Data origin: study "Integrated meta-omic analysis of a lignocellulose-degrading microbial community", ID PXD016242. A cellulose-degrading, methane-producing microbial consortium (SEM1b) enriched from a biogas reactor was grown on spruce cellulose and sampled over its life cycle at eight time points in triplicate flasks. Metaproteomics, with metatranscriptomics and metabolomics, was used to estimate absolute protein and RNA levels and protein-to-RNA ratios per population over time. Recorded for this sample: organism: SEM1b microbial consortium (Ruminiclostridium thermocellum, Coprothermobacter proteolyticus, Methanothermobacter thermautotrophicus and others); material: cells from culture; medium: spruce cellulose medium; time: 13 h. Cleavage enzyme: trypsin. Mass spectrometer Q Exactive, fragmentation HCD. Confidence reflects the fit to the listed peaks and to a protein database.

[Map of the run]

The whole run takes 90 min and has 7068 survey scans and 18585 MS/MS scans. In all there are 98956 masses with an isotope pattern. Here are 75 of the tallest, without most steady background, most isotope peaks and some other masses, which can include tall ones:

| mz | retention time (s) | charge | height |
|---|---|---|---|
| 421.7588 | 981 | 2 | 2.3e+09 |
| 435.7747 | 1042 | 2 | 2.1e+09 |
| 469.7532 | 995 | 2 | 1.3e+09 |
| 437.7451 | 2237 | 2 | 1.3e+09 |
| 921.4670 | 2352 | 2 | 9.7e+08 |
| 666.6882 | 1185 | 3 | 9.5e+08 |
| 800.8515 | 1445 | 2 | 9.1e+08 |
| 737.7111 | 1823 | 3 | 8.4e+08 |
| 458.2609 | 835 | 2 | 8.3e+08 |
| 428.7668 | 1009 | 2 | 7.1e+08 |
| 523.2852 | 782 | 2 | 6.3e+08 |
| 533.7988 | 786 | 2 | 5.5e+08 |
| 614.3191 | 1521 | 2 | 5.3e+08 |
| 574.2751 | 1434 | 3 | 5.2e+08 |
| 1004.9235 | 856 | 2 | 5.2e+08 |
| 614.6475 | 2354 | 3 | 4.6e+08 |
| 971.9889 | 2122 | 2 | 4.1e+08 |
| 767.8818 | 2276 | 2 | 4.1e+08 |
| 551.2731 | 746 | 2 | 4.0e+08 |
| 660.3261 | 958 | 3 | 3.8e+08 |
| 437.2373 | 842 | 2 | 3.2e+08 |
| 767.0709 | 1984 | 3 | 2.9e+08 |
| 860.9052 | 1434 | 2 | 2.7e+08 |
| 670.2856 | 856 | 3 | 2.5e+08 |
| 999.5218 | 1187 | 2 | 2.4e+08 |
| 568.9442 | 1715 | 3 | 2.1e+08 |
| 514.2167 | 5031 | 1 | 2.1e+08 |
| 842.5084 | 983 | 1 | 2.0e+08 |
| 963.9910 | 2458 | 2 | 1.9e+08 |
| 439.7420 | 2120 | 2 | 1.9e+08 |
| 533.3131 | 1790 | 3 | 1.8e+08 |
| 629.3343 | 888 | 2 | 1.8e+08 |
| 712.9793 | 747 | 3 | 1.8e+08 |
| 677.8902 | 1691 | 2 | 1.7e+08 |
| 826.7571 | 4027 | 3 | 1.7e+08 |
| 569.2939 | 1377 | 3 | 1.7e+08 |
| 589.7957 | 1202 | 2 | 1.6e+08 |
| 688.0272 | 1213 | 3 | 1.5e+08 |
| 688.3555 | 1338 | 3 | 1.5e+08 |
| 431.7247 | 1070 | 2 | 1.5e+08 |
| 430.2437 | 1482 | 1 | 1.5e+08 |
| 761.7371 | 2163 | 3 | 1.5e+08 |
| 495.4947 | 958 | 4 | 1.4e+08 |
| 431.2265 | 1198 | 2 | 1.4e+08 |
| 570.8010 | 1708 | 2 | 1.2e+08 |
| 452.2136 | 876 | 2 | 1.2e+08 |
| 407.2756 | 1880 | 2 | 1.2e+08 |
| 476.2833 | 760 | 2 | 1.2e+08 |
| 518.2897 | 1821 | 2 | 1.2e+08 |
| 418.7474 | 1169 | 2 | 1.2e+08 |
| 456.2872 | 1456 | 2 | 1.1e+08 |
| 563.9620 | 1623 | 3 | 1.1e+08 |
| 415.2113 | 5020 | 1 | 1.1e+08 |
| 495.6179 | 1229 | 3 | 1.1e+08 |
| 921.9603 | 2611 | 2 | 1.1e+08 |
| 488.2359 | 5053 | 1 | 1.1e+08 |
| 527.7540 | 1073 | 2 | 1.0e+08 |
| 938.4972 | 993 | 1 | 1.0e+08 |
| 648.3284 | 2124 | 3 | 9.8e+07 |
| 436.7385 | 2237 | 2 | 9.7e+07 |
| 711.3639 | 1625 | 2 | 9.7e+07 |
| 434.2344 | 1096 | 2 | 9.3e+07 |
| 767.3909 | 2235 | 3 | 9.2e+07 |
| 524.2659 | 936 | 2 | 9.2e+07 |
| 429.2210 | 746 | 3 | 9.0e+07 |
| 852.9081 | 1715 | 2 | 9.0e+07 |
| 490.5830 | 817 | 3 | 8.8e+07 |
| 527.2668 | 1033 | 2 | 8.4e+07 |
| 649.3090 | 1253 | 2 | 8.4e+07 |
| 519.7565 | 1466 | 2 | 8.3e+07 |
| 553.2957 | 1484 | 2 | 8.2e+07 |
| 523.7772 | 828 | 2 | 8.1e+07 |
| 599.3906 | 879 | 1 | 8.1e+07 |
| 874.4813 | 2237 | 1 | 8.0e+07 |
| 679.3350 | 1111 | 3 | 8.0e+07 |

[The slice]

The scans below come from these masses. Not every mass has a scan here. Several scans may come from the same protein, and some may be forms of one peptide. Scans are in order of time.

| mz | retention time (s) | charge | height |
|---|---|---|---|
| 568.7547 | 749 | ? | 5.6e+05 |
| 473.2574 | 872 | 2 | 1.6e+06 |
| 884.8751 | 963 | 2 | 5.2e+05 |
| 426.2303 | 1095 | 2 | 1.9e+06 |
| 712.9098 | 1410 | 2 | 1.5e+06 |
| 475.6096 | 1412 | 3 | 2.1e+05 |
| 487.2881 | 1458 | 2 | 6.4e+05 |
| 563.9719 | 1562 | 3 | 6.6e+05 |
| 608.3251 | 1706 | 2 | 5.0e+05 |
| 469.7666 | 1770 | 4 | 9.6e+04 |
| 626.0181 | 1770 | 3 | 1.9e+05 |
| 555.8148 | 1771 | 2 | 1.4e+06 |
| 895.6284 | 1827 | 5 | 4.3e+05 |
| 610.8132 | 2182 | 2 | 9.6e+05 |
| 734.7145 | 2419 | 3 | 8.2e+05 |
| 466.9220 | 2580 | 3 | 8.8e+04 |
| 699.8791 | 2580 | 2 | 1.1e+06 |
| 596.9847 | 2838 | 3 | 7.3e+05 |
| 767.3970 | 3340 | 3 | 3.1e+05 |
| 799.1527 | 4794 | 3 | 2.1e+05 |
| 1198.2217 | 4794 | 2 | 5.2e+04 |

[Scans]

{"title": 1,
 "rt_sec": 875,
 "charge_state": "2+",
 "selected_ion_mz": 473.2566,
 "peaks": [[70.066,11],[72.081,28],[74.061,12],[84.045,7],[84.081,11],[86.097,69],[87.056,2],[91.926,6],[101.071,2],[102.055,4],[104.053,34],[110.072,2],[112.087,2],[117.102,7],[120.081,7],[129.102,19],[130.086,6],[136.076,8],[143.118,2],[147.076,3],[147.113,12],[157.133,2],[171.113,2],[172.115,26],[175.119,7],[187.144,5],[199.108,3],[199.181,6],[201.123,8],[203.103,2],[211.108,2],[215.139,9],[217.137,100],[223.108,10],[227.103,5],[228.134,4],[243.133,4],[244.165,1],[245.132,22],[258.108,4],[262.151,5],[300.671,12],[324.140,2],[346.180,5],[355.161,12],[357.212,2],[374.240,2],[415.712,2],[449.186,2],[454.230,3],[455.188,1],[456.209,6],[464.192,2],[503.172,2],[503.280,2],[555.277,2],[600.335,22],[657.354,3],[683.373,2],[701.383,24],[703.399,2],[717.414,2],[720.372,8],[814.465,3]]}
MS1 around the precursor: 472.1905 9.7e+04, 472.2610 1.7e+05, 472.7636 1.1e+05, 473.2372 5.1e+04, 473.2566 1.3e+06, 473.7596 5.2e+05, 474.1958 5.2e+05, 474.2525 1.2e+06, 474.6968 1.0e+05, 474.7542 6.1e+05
Hits: {"MITPEQVK": "95%"}
From: Elongation factor Ts (tsf, F4LU71, Tepidanaerobacter acetatoxydans)
Peak assignments: 147.113: y1, 374.240: y3, 503.280: y4, 600.335: y5, 300.671: y5^2+, 701.383: y6, 814.465: y7, 245.132: b2, 346.180: b3, 129.102: y1-H2O, 130.086: y1-NH3, 357.212: y3-NH3, 683.373: y6-H2O, 217.137: a2, 171.113: int. TP-CO, 187.144: int. IT-CO, 199.108: int. TP, 215.139: int. IT, 227.103: int. PE, 228.134: int. QV, 258.108: int. EQ, 355.161: int. PEQ, 454.230: int. PEQV, 456.209: int. TPEQ, 70.066: Imm-P, 72.081: Imm-V, 74.061: Imm-T, 84.045: Imm-E-H2O, 84.081: Imm-K-NH3, 86.097: Imm-L/I, 101.071: Imm-Q, 102.055: Imm-E, 104.053: Imm-M

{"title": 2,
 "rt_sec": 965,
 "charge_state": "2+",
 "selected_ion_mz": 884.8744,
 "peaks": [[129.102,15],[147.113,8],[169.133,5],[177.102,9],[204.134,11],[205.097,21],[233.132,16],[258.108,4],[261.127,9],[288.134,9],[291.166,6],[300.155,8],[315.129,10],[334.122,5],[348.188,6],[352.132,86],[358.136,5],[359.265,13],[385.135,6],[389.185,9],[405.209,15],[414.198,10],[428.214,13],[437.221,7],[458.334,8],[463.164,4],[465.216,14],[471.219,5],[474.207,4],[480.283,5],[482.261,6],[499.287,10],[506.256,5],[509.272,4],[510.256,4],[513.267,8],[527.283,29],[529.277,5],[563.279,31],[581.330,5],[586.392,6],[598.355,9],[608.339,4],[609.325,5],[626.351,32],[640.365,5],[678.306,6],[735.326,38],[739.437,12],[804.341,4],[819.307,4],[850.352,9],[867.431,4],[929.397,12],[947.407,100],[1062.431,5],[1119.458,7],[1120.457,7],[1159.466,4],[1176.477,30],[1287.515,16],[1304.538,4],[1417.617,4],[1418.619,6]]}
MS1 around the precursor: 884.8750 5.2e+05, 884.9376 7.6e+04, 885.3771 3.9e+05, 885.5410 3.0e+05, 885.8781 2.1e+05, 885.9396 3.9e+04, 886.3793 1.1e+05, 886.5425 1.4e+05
Hits: unassigned

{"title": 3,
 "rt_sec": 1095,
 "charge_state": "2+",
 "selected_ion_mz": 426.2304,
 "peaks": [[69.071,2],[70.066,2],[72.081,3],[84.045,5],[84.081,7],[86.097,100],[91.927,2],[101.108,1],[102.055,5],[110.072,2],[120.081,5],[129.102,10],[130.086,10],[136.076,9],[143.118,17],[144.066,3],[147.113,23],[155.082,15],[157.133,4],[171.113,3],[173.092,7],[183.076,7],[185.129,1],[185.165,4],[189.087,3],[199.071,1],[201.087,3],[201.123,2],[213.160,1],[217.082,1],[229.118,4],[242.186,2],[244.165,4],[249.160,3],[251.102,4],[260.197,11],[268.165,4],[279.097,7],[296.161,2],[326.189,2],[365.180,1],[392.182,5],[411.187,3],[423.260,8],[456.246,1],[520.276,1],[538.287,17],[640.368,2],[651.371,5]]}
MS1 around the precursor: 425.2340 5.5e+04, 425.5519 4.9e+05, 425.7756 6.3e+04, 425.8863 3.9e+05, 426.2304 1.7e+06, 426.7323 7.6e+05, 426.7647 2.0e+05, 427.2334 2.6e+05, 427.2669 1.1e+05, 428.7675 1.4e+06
Hits: {"EAIDYLK": "90%"}
From: PTS system IIB component (COPRO5265_1499, B5Y677, Coprothermobacter proteolyticus)
Peak assignments: 147.113: y1, 260.197: y2, 423.260: y3, 538.287: y4, 651.371: y5, 326.189: y5^2+, 201.087: b2, 129.102: y1-H2O, 130.086: y1-NH3, 242.186: y2-H2O, 520.276: y4-H2O, 183.076: b2-H2O, 296.161: b3-H2O, 411.187: b4-H2O, 102.055: a1, 173.092: a2, 157.133: int. AI-CO, 185.129: int. AI, 201.123: int. ID-CO, 229.118: int. ID, 251.102: int. DY-CO, 279.097: int. DY, 392.182: int. IDY, 84.045: Imm-E-H2O, 84.081: Imm-K-NH3, 86.097: Imm-L/I, 101.108: Imm-K, 136.076: Imm-Y

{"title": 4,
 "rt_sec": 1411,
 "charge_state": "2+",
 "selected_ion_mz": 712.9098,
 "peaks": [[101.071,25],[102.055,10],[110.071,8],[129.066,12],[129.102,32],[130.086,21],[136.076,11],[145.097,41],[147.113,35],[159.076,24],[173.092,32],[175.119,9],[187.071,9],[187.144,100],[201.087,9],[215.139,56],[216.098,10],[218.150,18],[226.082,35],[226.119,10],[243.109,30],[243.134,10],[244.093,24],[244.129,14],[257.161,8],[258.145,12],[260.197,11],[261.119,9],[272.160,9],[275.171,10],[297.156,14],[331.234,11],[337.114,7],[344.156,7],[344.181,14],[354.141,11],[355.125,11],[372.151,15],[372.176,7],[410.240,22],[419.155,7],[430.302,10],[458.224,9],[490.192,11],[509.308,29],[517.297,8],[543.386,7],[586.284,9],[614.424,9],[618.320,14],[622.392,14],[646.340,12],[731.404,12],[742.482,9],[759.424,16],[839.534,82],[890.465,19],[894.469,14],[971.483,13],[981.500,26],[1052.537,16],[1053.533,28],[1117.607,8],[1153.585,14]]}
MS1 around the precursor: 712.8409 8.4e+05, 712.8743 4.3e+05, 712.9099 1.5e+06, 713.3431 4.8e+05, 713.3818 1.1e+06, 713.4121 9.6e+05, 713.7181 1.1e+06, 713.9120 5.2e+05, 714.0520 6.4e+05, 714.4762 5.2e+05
Hits: {"TLENQPGAALVIAK": "99%"}
From: PTS system IIB component (COPRO5265_1499, B5Y677, Coprothermobacter proteolyticus)
Peak assignments: 147.113: y1, 218.150: y2, 331.234: y3, 430.302: y4, 543.386: y5, 614.424: y6, 742.482: y8, 839.534: y9, 215.139: b2, 344.181: b3, 458.224: b4, 586.284: b5, 129.102: y1-H2O, 130.086: y1-NH3, 187.144: a2, 226.119: int. PGA, 297.156: int. PGAA, 354.141: int. ENQ-H2O, 372.151: int. ENQ, 410.240: int. PGAAL, 509.308: int. PGAALV, 101.071: Imm-Q, 102.055: Imm-E

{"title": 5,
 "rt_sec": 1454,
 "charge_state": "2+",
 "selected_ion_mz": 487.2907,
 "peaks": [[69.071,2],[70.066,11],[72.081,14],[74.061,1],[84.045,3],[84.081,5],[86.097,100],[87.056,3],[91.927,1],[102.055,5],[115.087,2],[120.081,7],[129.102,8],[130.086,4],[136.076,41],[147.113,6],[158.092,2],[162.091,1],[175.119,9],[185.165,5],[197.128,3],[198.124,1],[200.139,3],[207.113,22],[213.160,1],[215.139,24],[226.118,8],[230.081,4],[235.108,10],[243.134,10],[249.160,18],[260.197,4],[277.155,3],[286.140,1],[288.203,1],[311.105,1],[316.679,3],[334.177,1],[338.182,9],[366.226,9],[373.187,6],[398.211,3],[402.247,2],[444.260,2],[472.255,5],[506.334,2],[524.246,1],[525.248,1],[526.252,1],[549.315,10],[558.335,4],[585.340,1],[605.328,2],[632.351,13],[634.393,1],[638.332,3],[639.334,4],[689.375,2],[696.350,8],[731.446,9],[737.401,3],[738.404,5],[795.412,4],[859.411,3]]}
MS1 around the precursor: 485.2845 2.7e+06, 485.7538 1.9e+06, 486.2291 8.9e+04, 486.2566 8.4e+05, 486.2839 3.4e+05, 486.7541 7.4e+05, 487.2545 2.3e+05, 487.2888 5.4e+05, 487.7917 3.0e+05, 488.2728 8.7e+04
Hits: {"IEPQFVLK": "70%"}
From: F420-non-reducing hydrogenase iron-sulfur subunit D (mvhD, Q50781, Methanothermobacter thermautotrophicus), if the peptide is right
Peak assignments: 147.113: y1, 260.197: y2, 506.334: y4, 634.393: y5, 731.446: y6, 366.226: y6^2+, 243.134: b2, 129.102: y1-H2O, 130.086: y1-NH3, 215.139: a2, 185.165: int. VL-CO, 198.124: int. PQ-CO, 213.160: int. VL, 226.118: int. PQ, 373.187: int. PQF, 472.255: int. PQFV, 585.340: int. PQFVL, 70.066: Imm-P, 72.081: Imm-V, 84.045: Imm-E-H2O, 84.081: Imm-K-NH3, 86.097: Imm-L/I, 102.055: Imm-E, 120.081: Imm-F

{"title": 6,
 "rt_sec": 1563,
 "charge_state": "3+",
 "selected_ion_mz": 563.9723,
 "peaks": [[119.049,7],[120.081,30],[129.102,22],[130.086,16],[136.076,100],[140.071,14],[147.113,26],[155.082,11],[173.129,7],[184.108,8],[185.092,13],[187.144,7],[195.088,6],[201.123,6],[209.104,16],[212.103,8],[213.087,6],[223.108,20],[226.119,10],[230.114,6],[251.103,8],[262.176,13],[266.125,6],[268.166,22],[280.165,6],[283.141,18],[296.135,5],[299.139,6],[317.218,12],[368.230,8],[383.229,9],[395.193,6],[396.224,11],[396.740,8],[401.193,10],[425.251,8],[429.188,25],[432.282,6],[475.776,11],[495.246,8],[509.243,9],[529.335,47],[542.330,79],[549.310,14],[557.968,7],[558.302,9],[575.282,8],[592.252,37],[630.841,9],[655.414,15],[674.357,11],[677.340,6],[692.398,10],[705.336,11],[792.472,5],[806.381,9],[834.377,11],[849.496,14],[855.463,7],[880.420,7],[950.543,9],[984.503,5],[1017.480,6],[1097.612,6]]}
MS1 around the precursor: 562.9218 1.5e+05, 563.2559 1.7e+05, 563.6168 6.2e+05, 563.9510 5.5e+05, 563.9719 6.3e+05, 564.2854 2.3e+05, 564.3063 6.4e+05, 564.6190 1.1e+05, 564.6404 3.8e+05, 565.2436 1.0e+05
Hits: {"QTLSYFTGHIPQGIK": "99%"}
From: DUF4364 family protein (Cthe_0165, A3DBS7, Acetivibrio thermocellus)
Peak assignments: 147.113: y1, 317.218: y3, 542.330: y5, 655.414: y6, 792.472: y7, 396.740: y7^2+, 849.496: y8, 425.251: y8^2+, 950.543: y9, 475.776: y9^2+, 1097.612: y10, 549.310: y10^2+, 630.841: y11^2+, 674.357: y12^2+, 230.114: b2, 129.102: y1-H2O, 130.086: y1-NH3, 212.103: b2-H2O, 213.087: b2-NH3, 575.282: b5-H2O, 880.420: b8-H2O, 1017.480: b9-H2O, 509.243: b9-H2O^2+, 557.968: prec-H2O^3+, 173.129: int. LS-CO, 195.088: int. GH, 201.123: int. LS, 223.108: int. SY-CO, 226.119: int. PQ, 251.103: int. SY, 283.141: int. PQG, 296.135: int. TGH, 396.224: int. IPQG, 120.081: Imm-F, 136.076: Imm-Y, 558.302: prec-H2O^3+ M+1

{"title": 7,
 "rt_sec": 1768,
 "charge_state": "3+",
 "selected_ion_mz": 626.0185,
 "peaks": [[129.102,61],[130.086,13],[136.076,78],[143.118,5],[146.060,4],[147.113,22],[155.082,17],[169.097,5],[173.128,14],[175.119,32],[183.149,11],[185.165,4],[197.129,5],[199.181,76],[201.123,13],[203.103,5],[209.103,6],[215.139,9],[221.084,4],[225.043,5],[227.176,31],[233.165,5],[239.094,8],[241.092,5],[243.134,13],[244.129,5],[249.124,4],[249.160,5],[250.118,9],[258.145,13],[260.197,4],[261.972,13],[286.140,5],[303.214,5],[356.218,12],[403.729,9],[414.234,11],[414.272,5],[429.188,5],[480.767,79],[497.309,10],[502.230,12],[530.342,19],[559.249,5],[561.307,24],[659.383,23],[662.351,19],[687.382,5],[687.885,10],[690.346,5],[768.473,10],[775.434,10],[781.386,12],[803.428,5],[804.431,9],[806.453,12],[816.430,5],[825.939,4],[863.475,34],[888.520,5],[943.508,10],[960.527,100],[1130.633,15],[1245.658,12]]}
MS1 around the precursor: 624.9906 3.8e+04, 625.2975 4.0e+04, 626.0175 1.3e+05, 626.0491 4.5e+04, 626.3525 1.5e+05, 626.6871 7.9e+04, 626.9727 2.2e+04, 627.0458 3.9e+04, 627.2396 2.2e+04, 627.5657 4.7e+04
Hits: {"IIEFKDGIPGFENLKR": "99%"}
From: Flagellar assembly factor FliW (fliW, A3DHL3, Acetivibrio thermocellus)
Peak assignments: 175.119: y1, 303.214: y2, 530.342: y4, 659.383: y5, 806.453: y6, 403.729: y6^2+, 863.475: y7, 960.527: y8, 480.767: y8^2+, 1130.633: y10, 1245.658: y11, 687.382: y12^2+, 227.176: b2, 356.218: b3, 803.428: b7, 943.508: y8-NH3, 816.430: y14-H2O^2+, 199.181: a2, 775.434: a7, 155.082: int. PG, 215.139: int. IE-CO, 243.134: int. IE, 244.129: int. KD, 286.140: int. DGI, 414.234: int. KDGI

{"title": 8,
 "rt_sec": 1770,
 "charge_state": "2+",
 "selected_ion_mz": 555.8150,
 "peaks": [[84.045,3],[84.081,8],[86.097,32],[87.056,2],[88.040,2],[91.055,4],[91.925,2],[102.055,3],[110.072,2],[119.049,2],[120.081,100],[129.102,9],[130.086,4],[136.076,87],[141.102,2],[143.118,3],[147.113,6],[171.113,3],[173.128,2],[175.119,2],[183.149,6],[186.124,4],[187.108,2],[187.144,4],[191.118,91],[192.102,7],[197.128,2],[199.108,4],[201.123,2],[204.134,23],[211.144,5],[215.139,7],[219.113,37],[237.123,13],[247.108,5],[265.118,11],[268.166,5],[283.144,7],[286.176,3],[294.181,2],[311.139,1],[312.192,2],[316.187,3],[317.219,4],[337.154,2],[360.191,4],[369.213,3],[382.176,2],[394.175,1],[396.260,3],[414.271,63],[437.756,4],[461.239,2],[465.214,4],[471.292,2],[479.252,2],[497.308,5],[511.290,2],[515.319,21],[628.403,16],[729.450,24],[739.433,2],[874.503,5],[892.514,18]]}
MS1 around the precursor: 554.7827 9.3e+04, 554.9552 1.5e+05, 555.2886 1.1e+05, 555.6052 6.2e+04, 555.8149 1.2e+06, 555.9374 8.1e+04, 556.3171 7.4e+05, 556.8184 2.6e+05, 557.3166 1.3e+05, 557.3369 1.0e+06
Hits: {"AFYTITPLGK": "99%"}
From: DUF4364 family protein (Cthe_0165, A3DBS7, Acetivibrio thermocellus)
Peak assignments: 147.113: y1, 204.134: y2, 317.219: y3, 414.271: y4, 515.319: y5, 628.403: y6, 729.450: y7, 892.514: y8, 219.113: b2, 382.176: b3, 129.102: y1-H2O, 130.086: y1-NH3, 186.124: y2-H2O, 187.108: y2-NH3, 396.260: y4-H2O, 497.308: y5-H2O, 874.503: y8-H2O, 437.756: y8-H2O^2+, 511.290: y9-H2O^2+, 465.214: b4-H2O, 191.118: a2, 143.118: int. LG-CO, 171.113: int. LG, 183.149: int. PL-CO, 187.144: int. TI-CO, 197.128: int. TI-H2O, 199.108: int. TP, 211.144: int. PL, 215.139: int. TI, 237.123: int. YT-CO, 247.108: int. YT-H2O, 265.118: int. YT, 268.166: int. PLG, 283.144: int. FY-CO, 294.181: int. ITP-H2O, 311.139: int. FY, 312.192: int. ITP, 316.187: int. TIT, 369.213: int. TPLG, 479.252: int. YTIT, 84.081: Imm-K-NH3, 86.097: Imm-L/I, 120.081: Imm-F, 136.076: Imm-Y

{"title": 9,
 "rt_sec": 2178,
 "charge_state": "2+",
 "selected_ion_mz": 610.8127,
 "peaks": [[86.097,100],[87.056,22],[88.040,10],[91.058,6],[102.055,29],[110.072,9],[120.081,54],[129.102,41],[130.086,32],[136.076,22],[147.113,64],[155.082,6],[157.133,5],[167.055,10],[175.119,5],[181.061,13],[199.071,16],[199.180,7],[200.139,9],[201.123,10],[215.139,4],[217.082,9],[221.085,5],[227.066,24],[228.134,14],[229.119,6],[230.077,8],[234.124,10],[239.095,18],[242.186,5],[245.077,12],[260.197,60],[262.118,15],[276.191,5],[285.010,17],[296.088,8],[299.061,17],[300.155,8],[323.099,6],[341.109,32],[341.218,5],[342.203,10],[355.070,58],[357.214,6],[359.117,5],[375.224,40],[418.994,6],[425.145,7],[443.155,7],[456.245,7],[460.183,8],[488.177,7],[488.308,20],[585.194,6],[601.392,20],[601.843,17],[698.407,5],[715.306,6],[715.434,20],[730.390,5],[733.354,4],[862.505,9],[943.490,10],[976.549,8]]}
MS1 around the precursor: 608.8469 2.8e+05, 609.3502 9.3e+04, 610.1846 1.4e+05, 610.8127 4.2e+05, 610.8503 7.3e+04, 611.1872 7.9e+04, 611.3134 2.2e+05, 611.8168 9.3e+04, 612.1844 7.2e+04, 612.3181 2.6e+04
Hits: {"EDNFNLIDLK": "99%"}
From: DUF4364 family protein (Cthe_0165, A3DBS7, Acetivibrio thermocellus)
Peak assignments: 147.113: y1, 260.197: y2, 375.224: y3, 488.308: y4, 601.392: y5, 715.434: y6, 862.505: y7, 976.549: y8, 245.077: b2, 359.117: b3, 129.102: y1-H2O, 130.086: y1-NH3, 242.186: y2-H2O, 357.214: y3-H2O, 698.407: y6-NH3, 227.066: b2-H2O, 341.109: b3-H2O, 488.177: b4-H2O, 715.306: b6-H2O, 102.055: a1, 217.082: a2, 200.139: int. NL-CO, 201.123: int. ID-CO, 228.134: int. NL, 229.119: int. ID, 230.077: int. DN, 234.124: int. NF-CO, 262.118: int. NF, 341.218: int. NLI, 342.203: int. LID, 456.245: int. NLID, 86.097: Imm-L/I, 87.056: Imm-N, 88.040: Imm-D, 120.081: Imm-F

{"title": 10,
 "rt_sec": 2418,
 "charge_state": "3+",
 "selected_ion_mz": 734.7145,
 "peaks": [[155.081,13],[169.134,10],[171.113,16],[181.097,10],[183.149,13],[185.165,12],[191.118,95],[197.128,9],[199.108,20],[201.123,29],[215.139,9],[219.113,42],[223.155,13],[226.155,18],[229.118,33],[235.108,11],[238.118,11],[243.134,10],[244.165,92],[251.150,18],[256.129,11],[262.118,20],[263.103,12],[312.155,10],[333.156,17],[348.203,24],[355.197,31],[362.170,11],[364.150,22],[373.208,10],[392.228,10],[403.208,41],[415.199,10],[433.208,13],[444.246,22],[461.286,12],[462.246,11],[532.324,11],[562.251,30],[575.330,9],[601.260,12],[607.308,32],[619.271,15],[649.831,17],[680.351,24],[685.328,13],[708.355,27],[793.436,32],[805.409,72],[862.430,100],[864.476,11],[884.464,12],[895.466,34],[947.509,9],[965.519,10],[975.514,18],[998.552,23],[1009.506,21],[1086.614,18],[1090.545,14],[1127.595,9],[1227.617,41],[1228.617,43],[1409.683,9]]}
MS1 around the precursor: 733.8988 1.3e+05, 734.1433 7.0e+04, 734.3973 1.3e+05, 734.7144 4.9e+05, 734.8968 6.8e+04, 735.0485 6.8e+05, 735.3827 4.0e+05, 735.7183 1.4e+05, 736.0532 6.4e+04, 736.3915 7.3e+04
Hits: {"AFNPIHIATFDLGPTYAEPK": "99%"}
From: Superoxide reductase (SOR) (COPRO5265_1214, B5Y9S3, Coprothermobacter proteolyticus)
Peak assignments: 244.165: y2, 373.208: y3, 444.246: y4, 607.308: y5, 708.355: y6, 805.409: y7, 403.208: y7^2+, 862.430: y8, 975.514: y9, 1090.545: y10, 1409.683: y13, 219.113: b2, 333.156: b3, 680.351: b6, 793.436: b7, 864.476: b8, 965.519: b9, 1227.617: b11, 226.155: y2-H2O, 355.197: y3-H2O, 947.509: b9-H2O, 191.118: a2, 155.081: int. GP, 171.113: int. LG, 181.097: int. PT-H2O, 199.108: int. PT, 201.123: int. DL-CO, 223.155: int. IH-CO, 229.118: int. DL, 235.108: int. YA, 238.118: int. GPT-H2O, 251.150: int. IH, 256.129: int. GPT, 262.118: int. FN, 263.103: int. FD, 348.203: int. PIH, 362.170: int. PTY, 364.150: int. TFD, 433.208: int. FDLG, 461.286: int. PIHI, 462.246: int. NPIH, 532.324: int. PIHIA, 562.251: int. PTYAE, 1228.617: b11 M+1

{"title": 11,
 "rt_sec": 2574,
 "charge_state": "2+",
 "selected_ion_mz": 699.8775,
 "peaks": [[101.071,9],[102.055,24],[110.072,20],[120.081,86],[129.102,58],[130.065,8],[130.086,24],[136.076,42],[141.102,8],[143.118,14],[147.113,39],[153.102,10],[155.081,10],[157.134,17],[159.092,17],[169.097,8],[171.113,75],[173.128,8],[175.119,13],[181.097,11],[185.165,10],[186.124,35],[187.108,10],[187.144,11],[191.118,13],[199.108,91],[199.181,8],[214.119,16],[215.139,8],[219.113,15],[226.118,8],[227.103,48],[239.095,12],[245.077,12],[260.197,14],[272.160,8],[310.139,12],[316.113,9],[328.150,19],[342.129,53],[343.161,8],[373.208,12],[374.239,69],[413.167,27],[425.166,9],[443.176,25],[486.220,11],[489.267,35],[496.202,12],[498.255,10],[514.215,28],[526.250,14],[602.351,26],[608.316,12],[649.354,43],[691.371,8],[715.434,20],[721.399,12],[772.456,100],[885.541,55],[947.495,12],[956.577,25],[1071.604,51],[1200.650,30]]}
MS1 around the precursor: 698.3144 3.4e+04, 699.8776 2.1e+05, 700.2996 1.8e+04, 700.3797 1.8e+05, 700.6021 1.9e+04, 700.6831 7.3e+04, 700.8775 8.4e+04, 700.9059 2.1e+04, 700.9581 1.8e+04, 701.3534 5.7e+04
Hits: {"TPEDALGLLDGGLK": "99%"}
From: PTS system IIB component (COPRO5265_1499, B5Y677, Coprothermobacter proteolyticus)
Peak assignments: 147.113: y1, 260.197: y2, 374.239: y4, 489.267: y5, 602.351: y6, 715.434: y7, 772.456: y8, 885.541: y9, 956.577: y10, 1071.604: y11, 1200.650: y12, 649.354: y13^2+, 199.108: b2, 328.150: b3, 443.176: b4, 514.215: b5, 129.102: y1-H2O, 130.086: y1-NH3, 181.097: b2-H2O, 310.139: b3-H2O, 425.166: b4-H2O, 496.202: b5-H2O, 171.113: a2, 486.220: a5, 227.103: int. PE, 245.077: int. ED, 316.113: int. EDA, 342.129: int. PED, 343.161: int. LDGG, 413.167: int. PEDA, 526.250: int. PEDAL, 102.055: Imm-E

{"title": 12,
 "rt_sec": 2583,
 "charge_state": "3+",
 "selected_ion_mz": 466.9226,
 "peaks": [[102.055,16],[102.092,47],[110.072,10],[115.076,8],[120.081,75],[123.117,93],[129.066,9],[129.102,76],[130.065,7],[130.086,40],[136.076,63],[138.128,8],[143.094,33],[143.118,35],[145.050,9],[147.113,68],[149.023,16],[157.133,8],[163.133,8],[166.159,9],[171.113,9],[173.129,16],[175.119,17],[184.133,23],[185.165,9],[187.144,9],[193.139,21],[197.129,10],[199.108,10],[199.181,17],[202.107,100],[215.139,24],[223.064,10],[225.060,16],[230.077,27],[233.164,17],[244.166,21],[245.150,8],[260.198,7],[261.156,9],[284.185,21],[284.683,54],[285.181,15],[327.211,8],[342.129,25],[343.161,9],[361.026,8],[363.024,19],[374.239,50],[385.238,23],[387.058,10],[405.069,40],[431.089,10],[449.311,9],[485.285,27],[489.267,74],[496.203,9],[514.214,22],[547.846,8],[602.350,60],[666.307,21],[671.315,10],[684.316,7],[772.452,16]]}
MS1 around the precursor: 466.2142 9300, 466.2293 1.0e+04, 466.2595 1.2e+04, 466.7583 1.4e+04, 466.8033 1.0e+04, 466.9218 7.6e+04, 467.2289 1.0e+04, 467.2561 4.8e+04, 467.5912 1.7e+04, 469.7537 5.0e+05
Same neutral mass as scan 11, in a different charge state and at about the same time. Shared peaks include scan 11's b2, b5, y1, y2, y4, y5, y6 and y8.
Hits: {"TPEDALGLLDGGLK": "99%"}
From: PTS system IIB component (COPRO5265_1499, B5Y677, Coprothermobacter proteolyticus)
Peak assignments: 147.113: y1, 260.198: y2, 374.239: y4, 489.267: y5, 602.350: y6, 772.452: y8, 199.108: b2, 514.214: b5, 684.316: b7, 129.102: y1-H2O, 130.086: y1-NH3, 496.203: b5-H2O, 666.307: b7-H2O, 171.113: a2, 230.077: int. DGG, 342.129: int. PED, 343.161: int. LDGG, 102.055: Imm-E

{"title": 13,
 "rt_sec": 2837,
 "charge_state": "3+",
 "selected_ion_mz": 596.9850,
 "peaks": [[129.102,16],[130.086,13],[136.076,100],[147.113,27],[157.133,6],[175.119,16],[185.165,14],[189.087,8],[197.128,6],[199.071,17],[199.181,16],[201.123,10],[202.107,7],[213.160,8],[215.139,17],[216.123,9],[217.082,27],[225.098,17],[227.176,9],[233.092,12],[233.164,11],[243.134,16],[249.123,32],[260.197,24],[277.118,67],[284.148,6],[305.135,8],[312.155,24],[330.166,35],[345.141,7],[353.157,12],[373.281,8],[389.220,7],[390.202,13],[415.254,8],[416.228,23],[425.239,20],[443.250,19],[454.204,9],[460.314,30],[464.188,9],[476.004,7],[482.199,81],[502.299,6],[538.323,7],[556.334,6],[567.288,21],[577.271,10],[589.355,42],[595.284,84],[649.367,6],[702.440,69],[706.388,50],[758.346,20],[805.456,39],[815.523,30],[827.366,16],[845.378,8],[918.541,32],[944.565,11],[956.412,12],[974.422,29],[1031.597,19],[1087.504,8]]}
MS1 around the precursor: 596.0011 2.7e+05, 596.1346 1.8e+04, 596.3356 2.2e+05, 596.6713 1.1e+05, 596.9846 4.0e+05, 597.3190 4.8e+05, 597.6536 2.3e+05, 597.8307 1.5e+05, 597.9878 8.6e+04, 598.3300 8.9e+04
Hits: {"HSQEIYSEIIESLIK": "99%"}
From: DUF4364 family protein (Cthe_0165, A3DBS7, Acetivibrio thermocellus)
Peak assignments: 147.113: y1, 260.197: y2, 373.281: y3, 460.314: y4, 589.355: y5, 702.440: y6, 815.523: y7, 944.565: y8, 1031.597: y9, 225.098: b2, 353.157: b3, 482.199: b4, 595.284: b5, 758.346: b6, 845.378: b7, 974.422: b8, 1087.504: b9, 129.102: y1-H2O, 130.086: y1-NH3, 464.188: b4-H2O, 233.092: b4-NH3^2+, 577.271: b5-H2O, 827.366: b7-H2O, 956.412: b8-H2O, 454.204: a4, 567.288: a5, 189.087: int. SE-CO, 199.071: int. SE-H2O, 199.181: int. II-CO, 201.123: int. SL, 215.139: int. EI-CO, 217.082: int. SE, 227.176: int. II, 243.134: int. EI, 312.155: int. SEI-H2O, 330.166: int. SEI, 345.141: int. SQE, 443.250: int. SEII, 136.076: Imm-Y

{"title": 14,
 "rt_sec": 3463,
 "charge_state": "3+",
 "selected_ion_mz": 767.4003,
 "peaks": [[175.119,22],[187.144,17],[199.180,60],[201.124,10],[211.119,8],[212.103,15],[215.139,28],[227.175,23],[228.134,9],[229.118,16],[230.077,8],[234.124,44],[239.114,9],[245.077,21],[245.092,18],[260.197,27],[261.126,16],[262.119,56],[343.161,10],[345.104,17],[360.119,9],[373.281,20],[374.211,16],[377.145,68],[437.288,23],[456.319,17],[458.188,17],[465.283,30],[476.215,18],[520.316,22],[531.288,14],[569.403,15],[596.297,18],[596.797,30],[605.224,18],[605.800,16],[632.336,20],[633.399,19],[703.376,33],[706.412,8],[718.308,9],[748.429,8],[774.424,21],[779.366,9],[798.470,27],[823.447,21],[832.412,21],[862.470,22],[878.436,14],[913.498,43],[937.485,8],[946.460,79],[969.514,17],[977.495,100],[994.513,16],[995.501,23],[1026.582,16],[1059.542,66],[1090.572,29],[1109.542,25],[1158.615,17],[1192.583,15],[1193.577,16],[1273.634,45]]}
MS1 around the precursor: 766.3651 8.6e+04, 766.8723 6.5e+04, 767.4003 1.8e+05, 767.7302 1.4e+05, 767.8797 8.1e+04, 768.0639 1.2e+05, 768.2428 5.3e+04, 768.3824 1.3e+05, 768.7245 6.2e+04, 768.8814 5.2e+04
Hits: unknown

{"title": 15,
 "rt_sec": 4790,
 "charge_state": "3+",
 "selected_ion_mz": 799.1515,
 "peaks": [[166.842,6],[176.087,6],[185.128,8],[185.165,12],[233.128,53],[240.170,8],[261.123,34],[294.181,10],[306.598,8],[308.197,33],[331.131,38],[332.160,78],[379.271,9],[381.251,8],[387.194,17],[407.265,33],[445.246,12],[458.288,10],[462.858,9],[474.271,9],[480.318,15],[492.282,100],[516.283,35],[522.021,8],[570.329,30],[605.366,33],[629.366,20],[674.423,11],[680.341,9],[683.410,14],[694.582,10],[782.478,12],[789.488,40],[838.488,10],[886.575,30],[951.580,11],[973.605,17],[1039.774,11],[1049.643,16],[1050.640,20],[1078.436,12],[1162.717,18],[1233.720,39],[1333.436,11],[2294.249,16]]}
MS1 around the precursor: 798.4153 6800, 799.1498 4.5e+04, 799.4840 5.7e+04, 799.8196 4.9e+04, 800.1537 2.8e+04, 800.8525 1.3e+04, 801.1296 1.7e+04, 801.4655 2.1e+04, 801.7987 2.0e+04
Hits: {"VLGPIPPIVYIPYAIAILPTFK": "90%"}
From: Binding-protein-dependent transport systems inner membrane component (Cthe_2791, A3DJ61, Acetivibrio thermocellus)
Peak assignments: 294.181: y2, 492.282: y4, 605.366: y5, 789.488: y7, 973.605: y9, 1233.720: y11, 480.318: b5, 674.423: b7, 886.575: b9, 1049.643: b10, 1162.717: b11, 474.271: y4-H2O, 185.165: a2, 308.197: int. PIP, 332.160: int. PYA, 381.251: int. LGPI, 407.265: int. PPIV, 445.246: int. IPYA, 516.283: int. PYAIA, 570.329: int. PPIVY, 629.366: int. PYAIAI, 683.410: int. PPIVYI, 1050.640: b10 M+1

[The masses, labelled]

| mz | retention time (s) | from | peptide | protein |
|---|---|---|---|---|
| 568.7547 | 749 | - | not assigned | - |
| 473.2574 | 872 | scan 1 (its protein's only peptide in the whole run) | MITPEQVK | tsf (rests on one peptide) |
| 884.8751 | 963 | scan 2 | not assigned | - |
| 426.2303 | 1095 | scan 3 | EAIDYLK | PTS system IIB component (B5Y677) |
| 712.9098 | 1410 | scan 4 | TLENQPGAALVIAK | PTS system IIB component (B5Y677) |
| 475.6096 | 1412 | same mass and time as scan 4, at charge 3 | TLENQPGAALVIAK | PTS system IIB component (B5Y677) |
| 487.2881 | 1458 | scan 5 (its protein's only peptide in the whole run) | IEPQFVLK (uncertain) | mvhD, if the peptide is right (rests on one peptide) |
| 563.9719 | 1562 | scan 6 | QTLSYFTGHIPQGIK | DUF4364 family protein (A3DBS7) |
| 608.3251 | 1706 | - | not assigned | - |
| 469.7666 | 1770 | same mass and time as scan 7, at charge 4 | IIEFKDGIPGFENLKR | fliW |
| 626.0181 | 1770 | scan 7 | IIEFKDGIPGFENLKR | fliW |
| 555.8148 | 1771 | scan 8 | AFYTITPLGK | DUF4364 family protein (A3DBS7) |
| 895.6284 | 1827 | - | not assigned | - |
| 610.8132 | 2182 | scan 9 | EDNFNLIDLK | DUF4364 family protein (A3DBS7) |
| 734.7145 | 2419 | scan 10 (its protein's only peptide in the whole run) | AFNPIHIATFDLGPTYAEPK | Superoxide reductase (SOR) (B5Y9S3) (rests on one peptide) |
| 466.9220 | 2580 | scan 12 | TPEDALGLLDGGLK | PTS system IIB component (B5Y677) |
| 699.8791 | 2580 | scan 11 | TPEDALGLLDGGLK | PTS system IIB component (B5Y677) |
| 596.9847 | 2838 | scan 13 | HSQEIYSEIIESLIK | DUF4364 family protein (A3DBS7) |
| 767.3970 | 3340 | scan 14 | not assigned | - |
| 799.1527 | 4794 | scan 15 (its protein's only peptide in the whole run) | VLGPIPPIVYIPYAIAILPTFK | Binding-protein-dependent transport systems inner membrane component (A3DJ61) (rests on one peptide) |
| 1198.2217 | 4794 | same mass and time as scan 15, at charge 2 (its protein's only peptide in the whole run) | VLGPIPPIVYIPYAIAILPTFK | Binding-protein-dependent transport systems inner membrane component (A3DJ61) (rests on one peptide) |

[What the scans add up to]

- Scans 3, 4, 11 and 12: 3 peptides of PTS system IIB component (COPRO5265_1499, B5Y677, Coprothermobacter proteolyticus). These scans cover residues 62-96 of its 164 residues.
- Scans 6, 8, 9 and 13: 4 peptides of DUF4364 family protein (Cthe_0165, A3DBS7, Acetivibrio thermocellus). These scans cover residues 69-93, 133-142 and 161-175 of its 185 residues.